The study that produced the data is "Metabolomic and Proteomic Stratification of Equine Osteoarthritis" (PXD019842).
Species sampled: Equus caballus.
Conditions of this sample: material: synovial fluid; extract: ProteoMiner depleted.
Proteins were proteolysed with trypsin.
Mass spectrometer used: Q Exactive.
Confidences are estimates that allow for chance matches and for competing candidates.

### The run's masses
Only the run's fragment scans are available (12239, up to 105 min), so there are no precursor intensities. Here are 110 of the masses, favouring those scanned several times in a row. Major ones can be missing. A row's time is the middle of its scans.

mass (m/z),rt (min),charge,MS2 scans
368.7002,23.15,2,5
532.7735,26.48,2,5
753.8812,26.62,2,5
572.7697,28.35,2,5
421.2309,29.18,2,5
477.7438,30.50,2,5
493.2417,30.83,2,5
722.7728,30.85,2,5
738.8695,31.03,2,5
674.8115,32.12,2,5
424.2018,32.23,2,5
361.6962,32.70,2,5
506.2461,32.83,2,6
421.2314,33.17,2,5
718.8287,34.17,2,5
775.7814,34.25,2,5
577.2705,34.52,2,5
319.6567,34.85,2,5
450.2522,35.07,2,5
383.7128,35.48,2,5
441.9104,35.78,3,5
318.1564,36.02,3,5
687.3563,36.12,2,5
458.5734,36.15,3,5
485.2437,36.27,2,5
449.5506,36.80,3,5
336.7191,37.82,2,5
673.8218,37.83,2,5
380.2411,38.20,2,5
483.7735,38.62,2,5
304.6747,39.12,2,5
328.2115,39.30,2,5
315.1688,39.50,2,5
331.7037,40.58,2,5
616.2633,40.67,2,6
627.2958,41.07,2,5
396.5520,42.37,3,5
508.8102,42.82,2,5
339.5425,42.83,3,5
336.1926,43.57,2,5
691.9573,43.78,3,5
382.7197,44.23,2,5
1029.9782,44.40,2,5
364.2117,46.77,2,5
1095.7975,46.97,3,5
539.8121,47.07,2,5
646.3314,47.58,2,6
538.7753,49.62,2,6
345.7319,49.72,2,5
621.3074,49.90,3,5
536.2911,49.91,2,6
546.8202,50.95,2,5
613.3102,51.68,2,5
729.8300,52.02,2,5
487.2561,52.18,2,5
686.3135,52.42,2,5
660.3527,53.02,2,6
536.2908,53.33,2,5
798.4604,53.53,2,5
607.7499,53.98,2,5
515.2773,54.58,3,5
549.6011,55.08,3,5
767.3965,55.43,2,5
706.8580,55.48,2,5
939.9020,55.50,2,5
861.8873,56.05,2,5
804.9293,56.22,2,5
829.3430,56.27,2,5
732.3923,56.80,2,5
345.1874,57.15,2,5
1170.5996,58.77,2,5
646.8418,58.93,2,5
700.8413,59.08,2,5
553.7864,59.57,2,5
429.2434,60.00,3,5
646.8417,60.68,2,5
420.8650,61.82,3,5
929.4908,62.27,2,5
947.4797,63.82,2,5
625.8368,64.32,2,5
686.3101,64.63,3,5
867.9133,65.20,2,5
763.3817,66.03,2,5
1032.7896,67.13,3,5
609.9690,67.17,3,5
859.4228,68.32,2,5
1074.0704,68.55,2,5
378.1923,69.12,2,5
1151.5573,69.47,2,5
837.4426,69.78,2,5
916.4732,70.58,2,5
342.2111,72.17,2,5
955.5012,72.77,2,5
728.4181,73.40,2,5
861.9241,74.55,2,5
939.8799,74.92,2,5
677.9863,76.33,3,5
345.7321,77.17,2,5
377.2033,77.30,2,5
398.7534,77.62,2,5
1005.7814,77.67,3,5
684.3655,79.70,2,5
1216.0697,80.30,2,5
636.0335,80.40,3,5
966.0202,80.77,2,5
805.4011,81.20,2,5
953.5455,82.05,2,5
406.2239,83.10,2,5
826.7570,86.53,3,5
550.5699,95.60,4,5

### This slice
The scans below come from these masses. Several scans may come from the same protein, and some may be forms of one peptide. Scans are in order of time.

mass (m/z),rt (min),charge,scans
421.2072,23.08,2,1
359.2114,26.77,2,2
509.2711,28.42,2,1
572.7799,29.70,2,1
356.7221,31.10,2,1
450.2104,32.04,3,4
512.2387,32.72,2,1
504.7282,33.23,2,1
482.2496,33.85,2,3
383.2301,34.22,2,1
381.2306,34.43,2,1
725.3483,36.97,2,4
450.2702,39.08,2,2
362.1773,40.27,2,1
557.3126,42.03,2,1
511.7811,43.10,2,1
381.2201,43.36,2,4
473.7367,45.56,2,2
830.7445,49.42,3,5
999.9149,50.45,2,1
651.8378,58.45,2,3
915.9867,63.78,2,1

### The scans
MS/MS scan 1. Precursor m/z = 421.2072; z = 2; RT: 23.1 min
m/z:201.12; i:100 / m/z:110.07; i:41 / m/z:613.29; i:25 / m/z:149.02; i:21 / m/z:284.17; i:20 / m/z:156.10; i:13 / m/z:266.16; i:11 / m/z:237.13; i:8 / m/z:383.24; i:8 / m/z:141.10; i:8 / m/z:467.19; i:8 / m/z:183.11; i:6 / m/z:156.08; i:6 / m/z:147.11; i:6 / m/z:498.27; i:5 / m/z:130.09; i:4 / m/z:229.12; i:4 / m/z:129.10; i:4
Ion assignments:
a2: 201.12
imm. H: 110.07
y5: 613.29
y2: 284.17
y2-H2O: 266.16
internal VH: 237.13
y3: 383.24
internal DDVH: 467.19
y1: 147.11
y4: 498.27
y1-NH3: 130.09
b2: 229.12
y1-H2O: 129.10
Assignment: DIDDVHK 99%
From: Secreted phosphoprotein 1 (SPP1, F7AYC1)

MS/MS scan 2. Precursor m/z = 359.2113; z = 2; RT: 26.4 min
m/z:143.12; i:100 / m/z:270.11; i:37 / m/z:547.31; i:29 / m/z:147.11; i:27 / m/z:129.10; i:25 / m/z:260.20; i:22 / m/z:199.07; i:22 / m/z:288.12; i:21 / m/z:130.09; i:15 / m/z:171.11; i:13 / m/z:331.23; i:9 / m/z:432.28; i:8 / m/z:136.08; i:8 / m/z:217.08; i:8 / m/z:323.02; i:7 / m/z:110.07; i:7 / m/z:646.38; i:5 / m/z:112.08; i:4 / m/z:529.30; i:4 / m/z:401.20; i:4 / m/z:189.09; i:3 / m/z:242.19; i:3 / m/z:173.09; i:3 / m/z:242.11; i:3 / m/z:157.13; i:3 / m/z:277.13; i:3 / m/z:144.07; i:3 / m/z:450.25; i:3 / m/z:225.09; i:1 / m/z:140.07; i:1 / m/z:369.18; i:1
Ion assignments:
a2: 143.12
internal DTA-H2O: 270.11
y5: 547.31
y1: 147.11
y1-H2O: 129.10
y2: 260.20
internal DT-H2O: 199.07
internal DTA: 288.12
y1-NH3: 130.09
b2: 171.11
y3: 331.23
y4: 432.28
internal DT: 217.08
y6: 646.38
y5-H2O: 529.30
internal DTAL: 401.20
internal DT-CO: 189.09
y2-H2O: 242.19
internal TA: 173.09
b4-H2O: 369.18
Assignment: AVDTALK 99%
From: Thiol proteinase inhibitor (KNG1, A0A5F5PUE2)

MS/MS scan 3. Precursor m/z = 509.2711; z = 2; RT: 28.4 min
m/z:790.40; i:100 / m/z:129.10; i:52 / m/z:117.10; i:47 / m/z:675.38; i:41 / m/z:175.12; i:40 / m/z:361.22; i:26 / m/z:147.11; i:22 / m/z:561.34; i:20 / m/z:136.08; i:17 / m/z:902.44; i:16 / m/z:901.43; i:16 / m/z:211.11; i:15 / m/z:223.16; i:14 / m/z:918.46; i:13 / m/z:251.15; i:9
Ion assignments:
y7: 790.40
y6: 675.38
y1: 175.12
y3: 361.22
y5: 561.34
y8-NH3 M+1: 902.44
y8-NH3: 901.43
b2-NH3: 211.11
y8: 918.46
Assignment: VQDNSISVR 99%
From: Fibronectin (FN1, Q28377)

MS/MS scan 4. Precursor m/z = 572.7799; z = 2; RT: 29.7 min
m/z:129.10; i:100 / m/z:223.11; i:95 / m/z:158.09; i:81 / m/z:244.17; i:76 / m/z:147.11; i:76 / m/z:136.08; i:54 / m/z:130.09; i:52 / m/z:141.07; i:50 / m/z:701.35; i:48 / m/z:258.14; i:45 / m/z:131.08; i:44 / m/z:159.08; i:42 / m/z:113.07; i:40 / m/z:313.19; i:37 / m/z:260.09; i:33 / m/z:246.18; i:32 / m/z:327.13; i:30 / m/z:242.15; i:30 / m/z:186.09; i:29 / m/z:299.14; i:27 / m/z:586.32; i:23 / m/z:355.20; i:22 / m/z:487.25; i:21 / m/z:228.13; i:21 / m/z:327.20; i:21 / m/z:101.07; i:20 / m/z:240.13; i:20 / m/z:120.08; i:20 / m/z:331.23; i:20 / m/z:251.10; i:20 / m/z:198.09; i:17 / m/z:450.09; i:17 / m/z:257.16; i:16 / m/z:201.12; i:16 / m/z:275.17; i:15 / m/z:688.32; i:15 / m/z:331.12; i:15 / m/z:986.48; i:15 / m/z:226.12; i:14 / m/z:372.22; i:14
Ion assignments:
y1-H2O: 129.10
y2: 244.17
y1: 147.11
y1-NH3: 130.09
b2-H2O: 141.07
y6: 701.35
a2: 131.08
b2: 159.08
internal SGD: 260.09
y5: 586.32
y3-NH3: 355.20
y4: 487.25
imm. Q: 101.07
b3-H2O: 198.09
b4: 331.12
y9: 986.48
y3: 372.22
Assignment: ASGDLDVDQPK 99%
From: Latent-transforming growth factor beta-binding protein 1 (LTBP1, F6W6E8)

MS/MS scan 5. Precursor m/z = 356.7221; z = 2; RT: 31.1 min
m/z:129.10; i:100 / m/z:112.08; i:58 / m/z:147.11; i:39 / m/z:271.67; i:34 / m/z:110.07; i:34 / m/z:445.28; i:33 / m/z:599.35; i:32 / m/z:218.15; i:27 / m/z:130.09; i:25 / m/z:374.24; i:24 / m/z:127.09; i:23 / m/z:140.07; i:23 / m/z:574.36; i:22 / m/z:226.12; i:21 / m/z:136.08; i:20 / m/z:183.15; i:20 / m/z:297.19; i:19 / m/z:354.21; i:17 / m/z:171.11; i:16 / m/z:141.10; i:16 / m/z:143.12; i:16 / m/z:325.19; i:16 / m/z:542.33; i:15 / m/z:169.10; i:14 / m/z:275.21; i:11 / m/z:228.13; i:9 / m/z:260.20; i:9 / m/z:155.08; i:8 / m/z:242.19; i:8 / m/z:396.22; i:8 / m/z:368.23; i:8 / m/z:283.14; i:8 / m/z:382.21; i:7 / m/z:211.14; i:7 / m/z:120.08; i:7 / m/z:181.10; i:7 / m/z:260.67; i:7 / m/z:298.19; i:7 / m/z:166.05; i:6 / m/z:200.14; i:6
Ion assignments:
y1-H2O: 129.10
y1: 147.11
y6++: 271.67
y5: 445.28
y7: 599.35
y2: 218.15
y1-NH3: 130.09
y4: 374.24
internal GPA: 226.12
b2: 171.11
a2: 143.12
internal PAGV: 325.19
y6: 542.33
internal AGV: 228.13
b5: 396.22
a5: 368.23
internal GPAG: 283.14
y2-H2O: 200.14
Assignment: LGPAGVAK 99%
From: Coagulation factor XII (F12, F7DGR1)

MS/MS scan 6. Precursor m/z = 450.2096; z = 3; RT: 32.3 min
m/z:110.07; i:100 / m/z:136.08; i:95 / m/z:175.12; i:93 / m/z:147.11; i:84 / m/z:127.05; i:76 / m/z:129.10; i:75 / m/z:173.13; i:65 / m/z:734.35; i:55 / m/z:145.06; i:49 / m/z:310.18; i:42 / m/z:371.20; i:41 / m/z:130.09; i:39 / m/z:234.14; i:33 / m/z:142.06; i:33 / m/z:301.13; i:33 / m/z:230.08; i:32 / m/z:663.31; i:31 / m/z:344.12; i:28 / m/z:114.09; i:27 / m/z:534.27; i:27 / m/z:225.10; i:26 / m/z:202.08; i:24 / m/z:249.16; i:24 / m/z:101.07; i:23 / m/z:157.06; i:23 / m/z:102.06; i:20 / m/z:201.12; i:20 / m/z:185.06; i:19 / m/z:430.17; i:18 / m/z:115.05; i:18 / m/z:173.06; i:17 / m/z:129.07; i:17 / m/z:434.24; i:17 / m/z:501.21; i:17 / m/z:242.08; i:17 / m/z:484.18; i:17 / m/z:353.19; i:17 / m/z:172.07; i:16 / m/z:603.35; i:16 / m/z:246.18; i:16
Ion assignments:
imm. H: 110.07
imm. Y: 136.08
y1: 147.11
y1-H2O: 129.10
internal SL-CO: 173.13
y6: 734.35
a1: 145.06
y3: 371.20
y1-NH3: 130.09
y2: 234.14
internal YH: 301.13
b2: 230.08
y5: 663.31
b4: 344.12
y4: 534.27
internal HS: 225.10
a2: 202.08
internal GA-CO: 101.07
imm. E: 102.06
internal SL: 201.12
internal EYH: 430.17
internal GG: 115.05
b1: 173.06
internal GA: 129.07
internal AEYH: 501.21
b6-H2O: 484.18
y3-H2O: 353.19
internal GGG: 172.07
Assignment: [+57.0215]-DGGGASLAEYHSK 70%
From: Apolipoprotein A-I (APOA1, A0A9L0RR06), if the peptide is right

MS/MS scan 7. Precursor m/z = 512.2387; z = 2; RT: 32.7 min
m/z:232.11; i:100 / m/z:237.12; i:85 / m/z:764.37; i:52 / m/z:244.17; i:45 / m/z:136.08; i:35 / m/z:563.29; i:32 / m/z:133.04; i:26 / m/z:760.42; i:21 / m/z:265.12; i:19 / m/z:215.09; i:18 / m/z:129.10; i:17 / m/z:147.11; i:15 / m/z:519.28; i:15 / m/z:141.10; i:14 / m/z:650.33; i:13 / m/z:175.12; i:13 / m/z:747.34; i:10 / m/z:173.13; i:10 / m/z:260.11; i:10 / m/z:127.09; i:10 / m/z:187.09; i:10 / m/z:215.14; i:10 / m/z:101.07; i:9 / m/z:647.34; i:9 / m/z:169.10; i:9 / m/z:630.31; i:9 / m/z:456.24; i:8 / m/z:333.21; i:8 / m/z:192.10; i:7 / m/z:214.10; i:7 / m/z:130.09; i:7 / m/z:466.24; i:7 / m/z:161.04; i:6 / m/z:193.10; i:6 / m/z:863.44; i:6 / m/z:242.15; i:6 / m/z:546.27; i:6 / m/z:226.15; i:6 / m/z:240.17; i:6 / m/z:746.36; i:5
Ion assignments:
a2: 232.11
y7: 764.37
y5: 563.29
a1: 133.04
y6: 650.33
y1: 175.12
y7-NH3: 747.34
b2: 260.11
y4: 466.24
y8: 863.44
y5-NH3: 546.27
y7-H2O: 746.36
Assignment: C[+57.0215]VNSPGSFR 99%
From: Fibulin-1 (FBLN1, A0A3Q2GXX5)

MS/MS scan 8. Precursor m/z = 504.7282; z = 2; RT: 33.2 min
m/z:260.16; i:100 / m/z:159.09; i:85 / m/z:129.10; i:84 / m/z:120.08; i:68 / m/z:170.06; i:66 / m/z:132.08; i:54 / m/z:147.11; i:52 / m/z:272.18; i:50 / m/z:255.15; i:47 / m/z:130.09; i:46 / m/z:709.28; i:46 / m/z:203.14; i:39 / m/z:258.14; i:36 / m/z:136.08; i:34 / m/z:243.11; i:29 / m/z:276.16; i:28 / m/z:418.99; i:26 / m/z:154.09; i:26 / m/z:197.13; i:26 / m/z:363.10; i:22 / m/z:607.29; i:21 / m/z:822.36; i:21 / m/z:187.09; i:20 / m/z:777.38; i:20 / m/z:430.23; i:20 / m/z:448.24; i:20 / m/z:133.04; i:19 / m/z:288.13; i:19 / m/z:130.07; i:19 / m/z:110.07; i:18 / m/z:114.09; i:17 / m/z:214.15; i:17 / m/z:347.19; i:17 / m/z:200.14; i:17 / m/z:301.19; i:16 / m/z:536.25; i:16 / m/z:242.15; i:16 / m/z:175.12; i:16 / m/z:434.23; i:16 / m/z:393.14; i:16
Ion assignments:
imm. W: 159.09
y1-H2O: 129.10
y1: 147.11
a2: 272.18
y1-NH3: 130.09
y6: 709.28
y2-H2O: 258.14
y2: 276.16
internal C[+57.0215]DS: 363.10
y7: 822.36
imm. C(cam): 133.04
y3: 347.19
y4: 434.23
Assignment: WIC[+57.0215]DSAEK 99%
From: CCN family member 3 (CCN3, A0A9L0RFQ0)

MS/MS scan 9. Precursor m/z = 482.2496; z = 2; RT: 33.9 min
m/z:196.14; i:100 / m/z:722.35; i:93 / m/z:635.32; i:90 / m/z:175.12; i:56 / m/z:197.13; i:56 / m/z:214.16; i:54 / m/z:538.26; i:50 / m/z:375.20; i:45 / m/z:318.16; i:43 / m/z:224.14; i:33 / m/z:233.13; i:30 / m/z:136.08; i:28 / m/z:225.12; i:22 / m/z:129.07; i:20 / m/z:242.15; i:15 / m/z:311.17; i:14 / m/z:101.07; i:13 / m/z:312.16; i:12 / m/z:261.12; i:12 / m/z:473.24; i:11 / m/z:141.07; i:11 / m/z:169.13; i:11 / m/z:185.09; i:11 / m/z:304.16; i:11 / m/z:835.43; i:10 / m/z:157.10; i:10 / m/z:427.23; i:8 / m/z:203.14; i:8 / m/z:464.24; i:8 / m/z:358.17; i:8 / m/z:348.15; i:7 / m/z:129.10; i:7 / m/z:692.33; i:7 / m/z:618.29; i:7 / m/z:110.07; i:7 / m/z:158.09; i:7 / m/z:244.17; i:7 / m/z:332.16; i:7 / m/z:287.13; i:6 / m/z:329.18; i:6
Ion assignments:
y6: 722.35
y5: 635.32
y1: 175.12
a2: 214.16
y4: 538.26
y3: 375.20
y5++: 318.16
b2-H2O: 224.14
imm. Y: 136.08
b2-NH3: 225.12
b2: 242.15
b3-H2O: 311.17
a1: 101.07
b3-NH3: 312.16
y4-NH3++: 261.12
p-H2O++: 473.24
internal SP: 185.09
y2: 304.16
y7: 835.43
internal SP-CO: 157.10
y3-NH3: 358.17
internal SPY: 348.15
y5-NH3: 618.29
y1-NH3: 158.09
internal PYA: 332.16
y2-NH3: 287.13
b3: 329.18
Assignment: QLSPYAER 99%
From: Apolipoprotein A-IV (APOA4, A0A5F5PEE6)

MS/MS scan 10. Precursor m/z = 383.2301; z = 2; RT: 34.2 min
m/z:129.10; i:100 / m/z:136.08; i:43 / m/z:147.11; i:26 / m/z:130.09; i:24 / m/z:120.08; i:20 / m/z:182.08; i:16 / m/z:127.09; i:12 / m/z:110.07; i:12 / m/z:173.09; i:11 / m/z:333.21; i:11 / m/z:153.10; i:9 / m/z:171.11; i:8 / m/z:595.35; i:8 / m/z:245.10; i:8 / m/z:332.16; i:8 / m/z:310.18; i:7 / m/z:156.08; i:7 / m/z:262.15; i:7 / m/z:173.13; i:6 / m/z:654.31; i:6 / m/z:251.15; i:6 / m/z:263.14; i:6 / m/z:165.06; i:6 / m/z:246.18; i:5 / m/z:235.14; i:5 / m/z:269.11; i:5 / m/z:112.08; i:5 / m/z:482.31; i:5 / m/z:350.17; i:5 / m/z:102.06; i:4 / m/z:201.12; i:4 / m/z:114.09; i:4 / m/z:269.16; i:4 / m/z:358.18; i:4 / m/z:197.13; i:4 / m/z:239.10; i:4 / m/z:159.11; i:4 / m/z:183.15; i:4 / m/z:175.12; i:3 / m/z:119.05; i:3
Ion assignments:
y1-H2O: 129.10
imm. Y: 136.08
y1: 147.11
y1-NH3: 130.09
y3: 333.21
b2-H2O: 153.10
b2: 171.11
y5: 595.35
internal YVS-H2O: 332.16
y2: 246.18
internal YVS: 350.17
Assignment: LGYVSVK 95%
From: La ribonucleoprotein 6, translational regulator (LARP6, A0A3Q2GYS3)

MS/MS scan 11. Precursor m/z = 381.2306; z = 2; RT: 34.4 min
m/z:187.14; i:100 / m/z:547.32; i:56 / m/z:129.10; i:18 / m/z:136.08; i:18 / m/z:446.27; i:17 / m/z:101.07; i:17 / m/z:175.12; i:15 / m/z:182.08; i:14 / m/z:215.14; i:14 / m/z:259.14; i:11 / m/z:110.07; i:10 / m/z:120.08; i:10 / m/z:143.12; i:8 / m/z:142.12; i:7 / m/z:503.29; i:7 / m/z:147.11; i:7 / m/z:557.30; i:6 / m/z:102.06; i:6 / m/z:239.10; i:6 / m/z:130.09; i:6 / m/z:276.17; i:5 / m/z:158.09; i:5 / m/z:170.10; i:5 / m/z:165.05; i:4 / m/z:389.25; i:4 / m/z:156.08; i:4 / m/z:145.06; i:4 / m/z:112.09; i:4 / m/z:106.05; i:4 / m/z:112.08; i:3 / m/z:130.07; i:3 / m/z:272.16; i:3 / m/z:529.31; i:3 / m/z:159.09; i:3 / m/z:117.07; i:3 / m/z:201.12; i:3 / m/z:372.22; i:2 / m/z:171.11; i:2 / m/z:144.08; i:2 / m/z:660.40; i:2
Ion assignments:
a2: 187.14
y5: 547.32
y1: 175.12
b2: 215.14
internal IG-CO: 143.12
y1-NH3: 158.09
y3: 389.25
imm. R-NH3: 112.09
b3: 272.16
y5-H2O: 529.31
p-H2O++: 372.22
internal IG: 171.11
y6: 660.40
Assignment: TIGTTLR 45%; alternatively TLGTTLR 45%
I/L variants: identical fragment masses.
From: Ig-like domain-containing protein (A0A5F5PI32)

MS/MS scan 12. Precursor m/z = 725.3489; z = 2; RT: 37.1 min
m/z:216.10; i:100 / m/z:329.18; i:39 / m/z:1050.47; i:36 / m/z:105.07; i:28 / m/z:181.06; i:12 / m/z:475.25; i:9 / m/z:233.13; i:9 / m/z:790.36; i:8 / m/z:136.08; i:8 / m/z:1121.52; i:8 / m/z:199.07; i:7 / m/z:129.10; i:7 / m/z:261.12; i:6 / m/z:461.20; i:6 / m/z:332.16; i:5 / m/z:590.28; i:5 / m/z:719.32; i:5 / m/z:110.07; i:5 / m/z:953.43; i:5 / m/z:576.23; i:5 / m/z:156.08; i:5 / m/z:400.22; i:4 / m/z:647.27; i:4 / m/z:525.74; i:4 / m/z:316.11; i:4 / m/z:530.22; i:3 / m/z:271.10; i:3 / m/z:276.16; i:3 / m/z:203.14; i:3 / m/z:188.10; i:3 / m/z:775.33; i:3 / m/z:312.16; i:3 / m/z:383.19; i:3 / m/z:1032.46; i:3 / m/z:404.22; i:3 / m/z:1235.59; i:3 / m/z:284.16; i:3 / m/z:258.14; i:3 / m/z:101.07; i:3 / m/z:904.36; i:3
Ion assignments:
b2: 216.10
b3: 329.18
y9: 1050.47
y4: 475.25
internal PY-CO: 233.13
y7: 790.36
imm. Y: 136.08
y10: 1121.52
b2-NH3: 199.07
y1-H2O: 129.10
internal PY: 261.12
internal PYAE: 461.20
internal APY: 332.16
y5: 590.28
y6: 719.32
y8: 953.43
internal PYAED: 576.23
b4: 400.22
internal PYAEDA: 647.27
y9++: 525.74
internal AED: 316.11
y2: 276.16
a2: 188.10
b3-NH3: 312.16
b4-NH3: 383.19
y9-H2O: 1032.46
y3: 404.22
y2-H2O: 258.14
imm. Q: 101.07
Assignment: SQLAPYAEDAQEK 99%
From: Apolipoprotein A-IV (APOA4, A0A5F5PEE6)

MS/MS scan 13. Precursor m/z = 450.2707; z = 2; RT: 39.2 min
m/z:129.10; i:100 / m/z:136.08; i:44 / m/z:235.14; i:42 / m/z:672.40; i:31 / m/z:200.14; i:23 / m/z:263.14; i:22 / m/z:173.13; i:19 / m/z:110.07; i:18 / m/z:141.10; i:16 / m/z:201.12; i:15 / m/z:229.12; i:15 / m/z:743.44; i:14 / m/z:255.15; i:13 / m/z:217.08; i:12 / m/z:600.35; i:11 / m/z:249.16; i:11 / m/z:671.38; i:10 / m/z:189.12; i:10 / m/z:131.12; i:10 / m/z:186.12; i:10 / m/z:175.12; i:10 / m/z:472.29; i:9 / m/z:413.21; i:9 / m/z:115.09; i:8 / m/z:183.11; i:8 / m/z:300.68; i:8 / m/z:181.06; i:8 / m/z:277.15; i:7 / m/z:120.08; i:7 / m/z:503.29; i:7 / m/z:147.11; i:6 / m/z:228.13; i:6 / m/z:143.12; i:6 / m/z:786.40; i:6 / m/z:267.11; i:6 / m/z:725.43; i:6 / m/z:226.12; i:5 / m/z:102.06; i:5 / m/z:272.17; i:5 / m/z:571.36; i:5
Ion assignments:
y1-H2O: 129.10
y6: 672.40
a2: 200.14
b4: 413.21
y1: 147.11
b2: 228.13
Assignment: LNNALLNK 40%
From: RNA-directed DNA polymerase (A0A5F5PS37), if the peptide is right

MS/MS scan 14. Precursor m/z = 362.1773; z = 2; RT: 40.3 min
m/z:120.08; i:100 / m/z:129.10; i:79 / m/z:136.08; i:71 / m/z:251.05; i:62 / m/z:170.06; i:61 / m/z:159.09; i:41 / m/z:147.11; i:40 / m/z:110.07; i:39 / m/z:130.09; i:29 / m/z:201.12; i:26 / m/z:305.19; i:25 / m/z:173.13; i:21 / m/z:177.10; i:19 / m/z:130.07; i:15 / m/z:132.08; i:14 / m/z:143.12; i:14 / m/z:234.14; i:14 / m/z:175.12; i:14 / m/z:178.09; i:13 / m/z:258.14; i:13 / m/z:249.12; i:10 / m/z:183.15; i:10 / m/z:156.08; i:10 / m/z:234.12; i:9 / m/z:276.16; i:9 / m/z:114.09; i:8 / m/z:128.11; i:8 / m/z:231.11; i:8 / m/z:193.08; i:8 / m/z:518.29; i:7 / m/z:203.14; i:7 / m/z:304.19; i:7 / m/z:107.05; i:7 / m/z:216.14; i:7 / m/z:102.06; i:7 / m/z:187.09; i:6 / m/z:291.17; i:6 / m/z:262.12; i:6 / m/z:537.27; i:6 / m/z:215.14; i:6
Ion assignments:
b2: 201.12
a2: 173.13
y1: 175.12
b3: 258.14
y5++: 262.12
Assignment: TVGGSM[+15.9949]R 85%
From: F-box protein 42 (FBXO42, A0A9L0SFW1)

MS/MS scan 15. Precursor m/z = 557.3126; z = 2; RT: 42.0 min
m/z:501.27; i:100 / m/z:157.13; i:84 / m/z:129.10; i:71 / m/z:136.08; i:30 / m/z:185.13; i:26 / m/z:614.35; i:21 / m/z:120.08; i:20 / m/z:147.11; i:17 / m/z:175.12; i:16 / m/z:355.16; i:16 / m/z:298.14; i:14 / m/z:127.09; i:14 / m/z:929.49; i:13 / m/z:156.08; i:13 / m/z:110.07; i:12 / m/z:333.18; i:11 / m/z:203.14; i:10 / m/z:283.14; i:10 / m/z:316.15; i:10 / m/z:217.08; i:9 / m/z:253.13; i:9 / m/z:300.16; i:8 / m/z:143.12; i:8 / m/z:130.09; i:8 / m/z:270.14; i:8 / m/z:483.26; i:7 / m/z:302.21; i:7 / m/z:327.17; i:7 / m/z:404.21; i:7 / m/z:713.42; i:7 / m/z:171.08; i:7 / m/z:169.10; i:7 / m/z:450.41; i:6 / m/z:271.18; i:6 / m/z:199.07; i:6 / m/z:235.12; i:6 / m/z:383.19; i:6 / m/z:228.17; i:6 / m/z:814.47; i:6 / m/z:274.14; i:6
Ion assignments:
y5: 501.27
a2: 157.13
y1-H2O: 129.10
b2: 185.13
y6: 614.35
y1: 147.11
internal PAGE: 355.16
y9: 929.49
y3: 333.18
y3-NH3: 316.15
internal DT: 217.08
b3: 300.16
y1-NH3: 130.09
y5-H2O: 483.26
y4: 404.21
y7: 713.42
internal PA: 169.10
internal DT-H2O: 199.07
b4-H2O: 383.19
y8: 814.47
Assignment: ALDTVIPAGEK 99%
From: Precursor peptide (Q28390)

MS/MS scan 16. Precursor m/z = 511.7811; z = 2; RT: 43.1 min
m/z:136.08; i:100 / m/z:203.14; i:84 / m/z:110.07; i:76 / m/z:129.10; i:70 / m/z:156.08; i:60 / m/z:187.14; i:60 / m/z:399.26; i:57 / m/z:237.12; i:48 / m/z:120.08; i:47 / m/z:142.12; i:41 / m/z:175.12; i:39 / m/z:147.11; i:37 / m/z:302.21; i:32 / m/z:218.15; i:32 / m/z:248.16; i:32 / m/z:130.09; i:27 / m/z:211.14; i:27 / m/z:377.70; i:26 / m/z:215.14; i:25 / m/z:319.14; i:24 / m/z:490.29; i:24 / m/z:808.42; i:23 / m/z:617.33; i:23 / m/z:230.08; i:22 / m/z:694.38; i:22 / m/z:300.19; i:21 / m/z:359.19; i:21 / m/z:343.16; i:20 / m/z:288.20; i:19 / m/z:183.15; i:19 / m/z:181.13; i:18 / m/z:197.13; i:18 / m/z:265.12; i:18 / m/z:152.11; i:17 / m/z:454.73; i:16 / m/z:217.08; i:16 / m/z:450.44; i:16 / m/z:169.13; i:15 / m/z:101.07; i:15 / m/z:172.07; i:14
Ion assignments:
y1-H2O: 129.10
a2: 187.14
imm. F: 120.08
y1: 147.11
y2: 248.16
y1-NH3: 130.09
b2: 215.14
internal NGF: 319.14
y4: 490.29
y7: 808.42
y6: 694.38
y3-H2O: 359.19
b2-H2O: 197.13
Assignment: LTNGFLETK 99%
From: Vitamin K-dependent protein S (PROS1, A0A3Q2HAN3)

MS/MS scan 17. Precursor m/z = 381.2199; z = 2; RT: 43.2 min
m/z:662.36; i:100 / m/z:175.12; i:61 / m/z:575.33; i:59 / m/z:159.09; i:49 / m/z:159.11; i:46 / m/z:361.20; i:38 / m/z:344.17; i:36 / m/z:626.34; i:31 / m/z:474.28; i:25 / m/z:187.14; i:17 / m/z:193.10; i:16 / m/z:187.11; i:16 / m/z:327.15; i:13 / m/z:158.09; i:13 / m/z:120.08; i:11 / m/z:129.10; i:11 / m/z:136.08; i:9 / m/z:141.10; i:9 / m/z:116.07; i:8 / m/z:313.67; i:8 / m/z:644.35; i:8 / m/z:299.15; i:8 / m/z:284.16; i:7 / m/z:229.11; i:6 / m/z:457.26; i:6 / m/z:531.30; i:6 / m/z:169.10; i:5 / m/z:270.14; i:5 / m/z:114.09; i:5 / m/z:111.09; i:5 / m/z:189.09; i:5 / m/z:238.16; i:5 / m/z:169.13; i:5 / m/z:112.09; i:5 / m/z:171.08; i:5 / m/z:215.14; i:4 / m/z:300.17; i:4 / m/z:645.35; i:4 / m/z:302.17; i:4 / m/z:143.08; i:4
Ion assignments:
y6: 662.36
y1: 175.12
y5: 575.33
a2: 159.11
y4: 474.28
b2: 187.11
y1-NH3: 158.09
y6-H2O: 644.35
y4-NH3: 457.26
b2-H2O: 169.10
b3-H2O: 270.14
internal ST: 189.09
imm. R-NH3: 112.09
internal ST-H2O: 171.08
internal GKN: 300.17
y6-NH3: 645.35
Assignment: VSTGKNR 65%
From: Cilia and flagella associated protein 46 (CFAP46, A0A5F5PEF1), if the peptide is right

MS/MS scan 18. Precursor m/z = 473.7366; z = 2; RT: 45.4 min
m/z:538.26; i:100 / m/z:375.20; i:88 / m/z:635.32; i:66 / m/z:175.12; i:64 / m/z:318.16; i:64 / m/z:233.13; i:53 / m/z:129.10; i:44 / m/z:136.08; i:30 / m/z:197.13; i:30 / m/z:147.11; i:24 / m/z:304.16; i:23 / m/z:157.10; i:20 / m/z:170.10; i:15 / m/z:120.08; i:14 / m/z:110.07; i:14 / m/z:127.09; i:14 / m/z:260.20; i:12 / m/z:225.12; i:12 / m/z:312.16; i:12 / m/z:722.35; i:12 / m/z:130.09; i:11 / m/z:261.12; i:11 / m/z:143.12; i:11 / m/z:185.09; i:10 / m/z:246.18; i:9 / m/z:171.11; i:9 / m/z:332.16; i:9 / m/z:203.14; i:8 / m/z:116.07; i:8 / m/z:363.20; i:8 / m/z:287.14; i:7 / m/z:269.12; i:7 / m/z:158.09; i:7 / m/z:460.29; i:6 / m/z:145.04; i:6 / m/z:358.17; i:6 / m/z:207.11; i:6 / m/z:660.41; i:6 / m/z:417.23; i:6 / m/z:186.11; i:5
Against scan 9, the neutral mass is about 17.03 Da lighter. The peaks in common include that scan's y1, y2, y3, y4, y5, y5++ and y6. Moved by the same mass: scan 9's b2 to 225.12, b3 to 312.16.
Ion assignments:
y4: 538.26
y3: 375.20
y5: 635.32
y1: 175.12
y5++: 318.16
imm. Y: 136.08
a2: 197.13
y2: 304.16
internal SP-CO: 157.10
b2: 225.12
b3: 312.16
y6: 722.35
y4-NH3++: 261.12
internal SP: 185.09
internal PYA: 332.16
y2-NH3: 287.14
y1-NH3: 158.09
y3-NH3: 358.17
b2-H2O: 207.11
Assignment: [-17.0265]-QLSPYAER 99%
From: Apolipoprotein A-IV (APOA4, A0A5F5PEE6)

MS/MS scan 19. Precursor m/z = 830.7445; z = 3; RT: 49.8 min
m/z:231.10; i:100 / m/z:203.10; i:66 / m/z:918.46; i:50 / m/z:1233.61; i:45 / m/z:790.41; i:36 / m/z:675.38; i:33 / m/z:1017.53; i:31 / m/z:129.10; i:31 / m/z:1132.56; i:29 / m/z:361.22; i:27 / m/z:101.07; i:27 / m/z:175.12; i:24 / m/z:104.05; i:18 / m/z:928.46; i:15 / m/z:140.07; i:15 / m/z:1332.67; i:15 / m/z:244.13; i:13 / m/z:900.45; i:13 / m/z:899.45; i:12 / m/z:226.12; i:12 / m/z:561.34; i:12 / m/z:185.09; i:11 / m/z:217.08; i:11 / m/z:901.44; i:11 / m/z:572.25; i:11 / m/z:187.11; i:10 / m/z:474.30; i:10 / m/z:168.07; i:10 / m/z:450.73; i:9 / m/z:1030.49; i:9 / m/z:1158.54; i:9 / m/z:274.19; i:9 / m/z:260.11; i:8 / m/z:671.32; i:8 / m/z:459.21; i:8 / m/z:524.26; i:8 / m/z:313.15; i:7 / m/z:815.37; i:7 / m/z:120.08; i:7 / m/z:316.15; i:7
Against scan 3, the neutral mass is about 1472.68 Da heavier. Recurring here: that scan's y1, y3, y5, y6, y7 and y8.
Ion assignments:
b2: 231.10
a2: 203.10
y8: 918.46
y11: 1233.61
y7: 790.41
y6: 675.38
y9: 1017.53
y10: 1132.56
y3: 361.22
imm. Q: 101.07
y1: 175.12
imm. M: 104.05
y12: 1332.67
internal DK: 244.13
y8-H2O: 900.45
b8: 899.45
y5: 561.34
internal PS: 185.09
internal TD: 217.08
y8-NH3: 901.44
internal PSQMQ: 572.25
internal SV: 187.11
y4: 474.30
y8-H2O++: 450.73
b9: 1030.49
b10: 1158.54
y2: 274.19
internal QM: 260.11
b12-NH3++: 671.32
b4: 459.21
internal PSQ: 313.15
internal VTD: 316.15
Assignment: TEIDKPSQMQVTDVQDNSISVR 99%
From: Fibronectin (FN1, Q28377)

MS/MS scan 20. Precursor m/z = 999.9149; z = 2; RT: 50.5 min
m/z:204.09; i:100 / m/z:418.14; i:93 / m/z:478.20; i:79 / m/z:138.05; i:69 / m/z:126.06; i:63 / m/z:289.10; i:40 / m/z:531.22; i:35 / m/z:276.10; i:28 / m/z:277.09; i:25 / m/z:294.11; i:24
Ion assignments:
b3: 418.14
y4: 478.20
b2: 289.10
b4: 531.22
y2-H2O: 276.10
y2-NH3: 277.09
y2: 294.11
Assignment: C[+57.0215]QEILSVDC[+57.0215]STNNPSQM[+15.9949] 90%
From: Clusterin (CLU, Q29482)

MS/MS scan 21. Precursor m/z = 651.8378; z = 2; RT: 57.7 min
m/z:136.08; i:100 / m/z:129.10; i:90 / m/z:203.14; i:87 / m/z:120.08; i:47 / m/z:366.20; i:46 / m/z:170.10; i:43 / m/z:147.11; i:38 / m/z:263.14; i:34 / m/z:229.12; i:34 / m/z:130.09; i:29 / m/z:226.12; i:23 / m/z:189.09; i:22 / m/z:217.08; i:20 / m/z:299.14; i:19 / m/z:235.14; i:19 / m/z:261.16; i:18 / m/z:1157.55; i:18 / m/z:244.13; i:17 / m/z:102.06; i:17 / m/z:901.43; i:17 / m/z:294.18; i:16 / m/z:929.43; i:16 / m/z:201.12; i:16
Ion assignments: nothing assigned
Assignment: not identified

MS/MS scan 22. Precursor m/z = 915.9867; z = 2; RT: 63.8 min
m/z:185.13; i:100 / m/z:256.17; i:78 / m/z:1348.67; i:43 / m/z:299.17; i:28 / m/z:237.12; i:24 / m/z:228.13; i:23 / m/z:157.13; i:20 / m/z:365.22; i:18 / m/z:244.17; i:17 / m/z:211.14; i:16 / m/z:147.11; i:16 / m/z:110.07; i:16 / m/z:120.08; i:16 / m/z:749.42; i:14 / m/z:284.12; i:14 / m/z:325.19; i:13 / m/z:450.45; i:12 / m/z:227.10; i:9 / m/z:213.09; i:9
Ion assignments:
b2: 185.13
b3: 256.17
y13: 1348.67
internal ALN: 299.17
internal LN: 228.13
a2: 157.13
y3: 365.22
y1: 147.11
imm. F: 120.08
y7: 749.42
internal LNP: 325.19
internal PE: 227.10
Assignment: LAALNPESNTAGLDVFAK 90%
From: Chloride intracellular channel protein 1 (CLIC1, F6ZHQ5)

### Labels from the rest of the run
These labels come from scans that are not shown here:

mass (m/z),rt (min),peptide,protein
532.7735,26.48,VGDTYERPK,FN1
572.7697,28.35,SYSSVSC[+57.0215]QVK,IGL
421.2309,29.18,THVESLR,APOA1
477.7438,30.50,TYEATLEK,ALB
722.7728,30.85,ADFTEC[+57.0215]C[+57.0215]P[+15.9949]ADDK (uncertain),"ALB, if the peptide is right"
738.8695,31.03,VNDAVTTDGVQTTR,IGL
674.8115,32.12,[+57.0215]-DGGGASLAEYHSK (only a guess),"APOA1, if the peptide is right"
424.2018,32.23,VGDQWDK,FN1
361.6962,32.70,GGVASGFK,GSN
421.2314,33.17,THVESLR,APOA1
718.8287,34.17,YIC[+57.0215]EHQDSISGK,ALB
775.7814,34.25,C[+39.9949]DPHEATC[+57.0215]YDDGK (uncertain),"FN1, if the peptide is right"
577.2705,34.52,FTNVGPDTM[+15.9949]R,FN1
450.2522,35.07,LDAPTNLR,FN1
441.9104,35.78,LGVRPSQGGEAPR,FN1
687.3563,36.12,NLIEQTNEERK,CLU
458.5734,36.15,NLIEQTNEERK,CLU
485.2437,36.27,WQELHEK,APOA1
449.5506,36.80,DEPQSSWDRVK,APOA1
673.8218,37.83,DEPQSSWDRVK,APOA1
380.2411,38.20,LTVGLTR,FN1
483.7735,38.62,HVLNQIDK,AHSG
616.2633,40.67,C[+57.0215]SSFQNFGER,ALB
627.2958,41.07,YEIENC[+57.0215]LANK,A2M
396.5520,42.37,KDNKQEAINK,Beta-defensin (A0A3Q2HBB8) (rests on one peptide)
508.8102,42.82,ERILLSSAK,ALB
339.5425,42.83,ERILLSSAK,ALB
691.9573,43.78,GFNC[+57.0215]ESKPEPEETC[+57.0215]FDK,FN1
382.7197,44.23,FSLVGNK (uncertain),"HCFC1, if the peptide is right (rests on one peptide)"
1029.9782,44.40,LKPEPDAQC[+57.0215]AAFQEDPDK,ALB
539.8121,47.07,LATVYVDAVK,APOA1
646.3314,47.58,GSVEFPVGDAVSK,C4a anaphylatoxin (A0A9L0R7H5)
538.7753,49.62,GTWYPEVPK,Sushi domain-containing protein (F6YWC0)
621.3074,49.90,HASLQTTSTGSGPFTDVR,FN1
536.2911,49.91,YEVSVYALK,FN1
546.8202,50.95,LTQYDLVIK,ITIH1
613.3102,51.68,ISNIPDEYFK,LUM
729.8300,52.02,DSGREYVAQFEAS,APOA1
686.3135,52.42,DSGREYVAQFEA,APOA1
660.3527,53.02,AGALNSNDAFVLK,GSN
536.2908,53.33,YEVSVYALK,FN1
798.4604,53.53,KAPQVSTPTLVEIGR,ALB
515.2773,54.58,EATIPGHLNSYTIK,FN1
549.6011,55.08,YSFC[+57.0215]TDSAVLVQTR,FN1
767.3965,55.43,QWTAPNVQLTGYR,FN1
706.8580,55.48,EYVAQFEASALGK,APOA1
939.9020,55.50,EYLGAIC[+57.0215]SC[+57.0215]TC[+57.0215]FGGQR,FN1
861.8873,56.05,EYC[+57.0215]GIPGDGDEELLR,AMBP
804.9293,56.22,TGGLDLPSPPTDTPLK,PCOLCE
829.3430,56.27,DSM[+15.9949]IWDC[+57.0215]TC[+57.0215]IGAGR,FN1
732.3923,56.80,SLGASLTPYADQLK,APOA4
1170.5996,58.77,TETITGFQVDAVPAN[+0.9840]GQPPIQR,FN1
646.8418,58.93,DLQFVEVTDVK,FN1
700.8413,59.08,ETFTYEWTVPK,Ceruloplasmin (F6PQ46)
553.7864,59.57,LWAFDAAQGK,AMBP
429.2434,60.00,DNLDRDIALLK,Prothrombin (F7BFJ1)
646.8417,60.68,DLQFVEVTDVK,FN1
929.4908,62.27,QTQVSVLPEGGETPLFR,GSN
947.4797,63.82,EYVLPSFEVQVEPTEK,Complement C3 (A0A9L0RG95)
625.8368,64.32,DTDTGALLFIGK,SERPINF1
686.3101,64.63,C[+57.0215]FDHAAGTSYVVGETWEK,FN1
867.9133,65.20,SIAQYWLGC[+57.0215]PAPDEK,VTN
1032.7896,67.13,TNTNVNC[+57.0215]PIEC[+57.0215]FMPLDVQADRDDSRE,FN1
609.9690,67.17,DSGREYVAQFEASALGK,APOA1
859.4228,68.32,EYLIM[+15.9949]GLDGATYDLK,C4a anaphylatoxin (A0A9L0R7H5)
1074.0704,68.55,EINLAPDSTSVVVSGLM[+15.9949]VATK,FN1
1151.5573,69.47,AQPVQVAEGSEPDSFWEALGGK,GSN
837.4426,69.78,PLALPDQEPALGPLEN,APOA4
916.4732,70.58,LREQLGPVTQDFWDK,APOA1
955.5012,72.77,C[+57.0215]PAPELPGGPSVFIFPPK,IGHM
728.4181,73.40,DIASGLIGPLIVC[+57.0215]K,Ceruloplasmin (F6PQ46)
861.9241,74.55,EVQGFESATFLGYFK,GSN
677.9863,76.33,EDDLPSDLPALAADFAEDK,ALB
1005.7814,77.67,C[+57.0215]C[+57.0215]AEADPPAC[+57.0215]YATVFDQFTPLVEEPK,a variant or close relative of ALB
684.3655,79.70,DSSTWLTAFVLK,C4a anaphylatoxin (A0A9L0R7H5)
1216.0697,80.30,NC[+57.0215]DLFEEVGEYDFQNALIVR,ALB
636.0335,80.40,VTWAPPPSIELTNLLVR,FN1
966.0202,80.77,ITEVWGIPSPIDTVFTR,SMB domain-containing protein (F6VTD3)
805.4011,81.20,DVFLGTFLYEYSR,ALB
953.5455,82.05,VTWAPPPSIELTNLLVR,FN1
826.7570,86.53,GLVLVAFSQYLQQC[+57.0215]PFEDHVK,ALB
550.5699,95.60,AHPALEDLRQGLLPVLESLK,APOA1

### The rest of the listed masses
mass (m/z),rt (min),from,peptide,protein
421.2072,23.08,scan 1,DIDDVHK,SPP1
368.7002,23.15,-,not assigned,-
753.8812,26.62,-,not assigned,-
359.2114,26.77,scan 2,AVDTALK,KNG1
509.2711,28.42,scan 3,VQDNSISVR,FN1
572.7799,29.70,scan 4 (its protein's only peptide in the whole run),ASGDLDVDQPK,LTBP1 (rests on one peptide)
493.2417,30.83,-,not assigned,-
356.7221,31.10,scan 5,LGPAGVAK,F12
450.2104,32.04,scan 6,[+57.0215]-DGGGASLAEYHSK (uncertain),"APOA1, if the peptide is right"
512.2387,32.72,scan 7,C[+57.0215]VNSPGSFR,FBLN1
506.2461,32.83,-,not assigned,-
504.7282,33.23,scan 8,WIC[+57.0215]DSAEK,CCN3
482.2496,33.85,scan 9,QLSPYAER,APOA4
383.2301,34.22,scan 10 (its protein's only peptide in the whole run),LGYVSVK,LARP6 (rests on one peptide)
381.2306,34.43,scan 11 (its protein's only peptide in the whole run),TIGTTLR (I or L uncertain),Ig-like domain-containing protein (A0A5F5PI32) (rests on one peptide)
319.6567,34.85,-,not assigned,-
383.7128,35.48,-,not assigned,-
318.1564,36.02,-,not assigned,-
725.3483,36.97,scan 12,SQLAPYAEDAQEK,APOA4
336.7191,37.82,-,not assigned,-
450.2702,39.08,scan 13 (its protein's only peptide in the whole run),LNNALLNK (only a guess),"RNA-directed DNA polymerase (A0A5F5PS37), if the peptide is right (rests on one peptide)"
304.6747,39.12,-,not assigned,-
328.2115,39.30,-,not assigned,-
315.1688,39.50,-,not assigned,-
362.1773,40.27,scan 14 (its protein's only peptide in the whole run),TVGGSM[+15.9949]R,FBXO42 (rests on one peptide)
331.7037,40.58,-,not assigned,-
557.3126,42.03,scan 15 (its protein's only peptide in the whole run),ALDTVIPAGEK,Precursor peptide (Q28390) (rests on one peptide)
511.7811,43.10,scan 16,LTNGFLETK,PROS1
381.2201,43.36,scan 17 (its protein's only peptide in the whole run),VSTGKNR (uncertain),"CFAP46, if the peptide is right (rests on one peptide)"
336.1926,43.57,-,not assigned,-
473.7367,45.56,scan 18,[-17.0265]-QLSPYAER,APOA4
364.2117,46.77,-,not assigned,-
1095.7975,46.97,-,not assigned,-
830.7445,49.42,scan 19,TEIDKPSQMQVTDVQDNSISVR,FN1
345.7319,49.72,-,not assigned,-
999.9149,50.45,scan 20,C[+57.0215]QEILSVDC[+57.0215]STNNPSQM[+15.9949],CLU
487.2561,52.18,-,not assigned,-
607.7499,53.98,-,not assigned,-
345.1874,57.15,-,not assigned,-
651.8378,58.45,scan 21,not assigned,-
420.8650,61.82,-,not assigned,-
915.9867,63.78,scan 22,LAALNPESNTAGLDVFAK,CLIC1
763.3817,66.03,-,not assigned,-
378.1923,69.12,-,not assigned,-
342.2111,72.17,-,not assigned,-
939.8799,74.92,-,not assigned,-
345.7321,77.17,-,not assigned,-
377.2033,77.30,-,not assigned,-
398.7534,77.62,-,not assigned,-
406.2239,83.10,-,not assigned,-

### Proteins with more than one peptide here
- Scans 3 and 19: 2 peptides of Fibronectin (FN1, Q28377). These scans cover residues 1631-1652 of its 2477 residues.
- Scans 9, 12 and 18: 2 peptides of Apolipoprotein A-IV (APOA4, A0A5F5PEE6). These scans cover residues 156-163 and 221-233 of its 381 residues.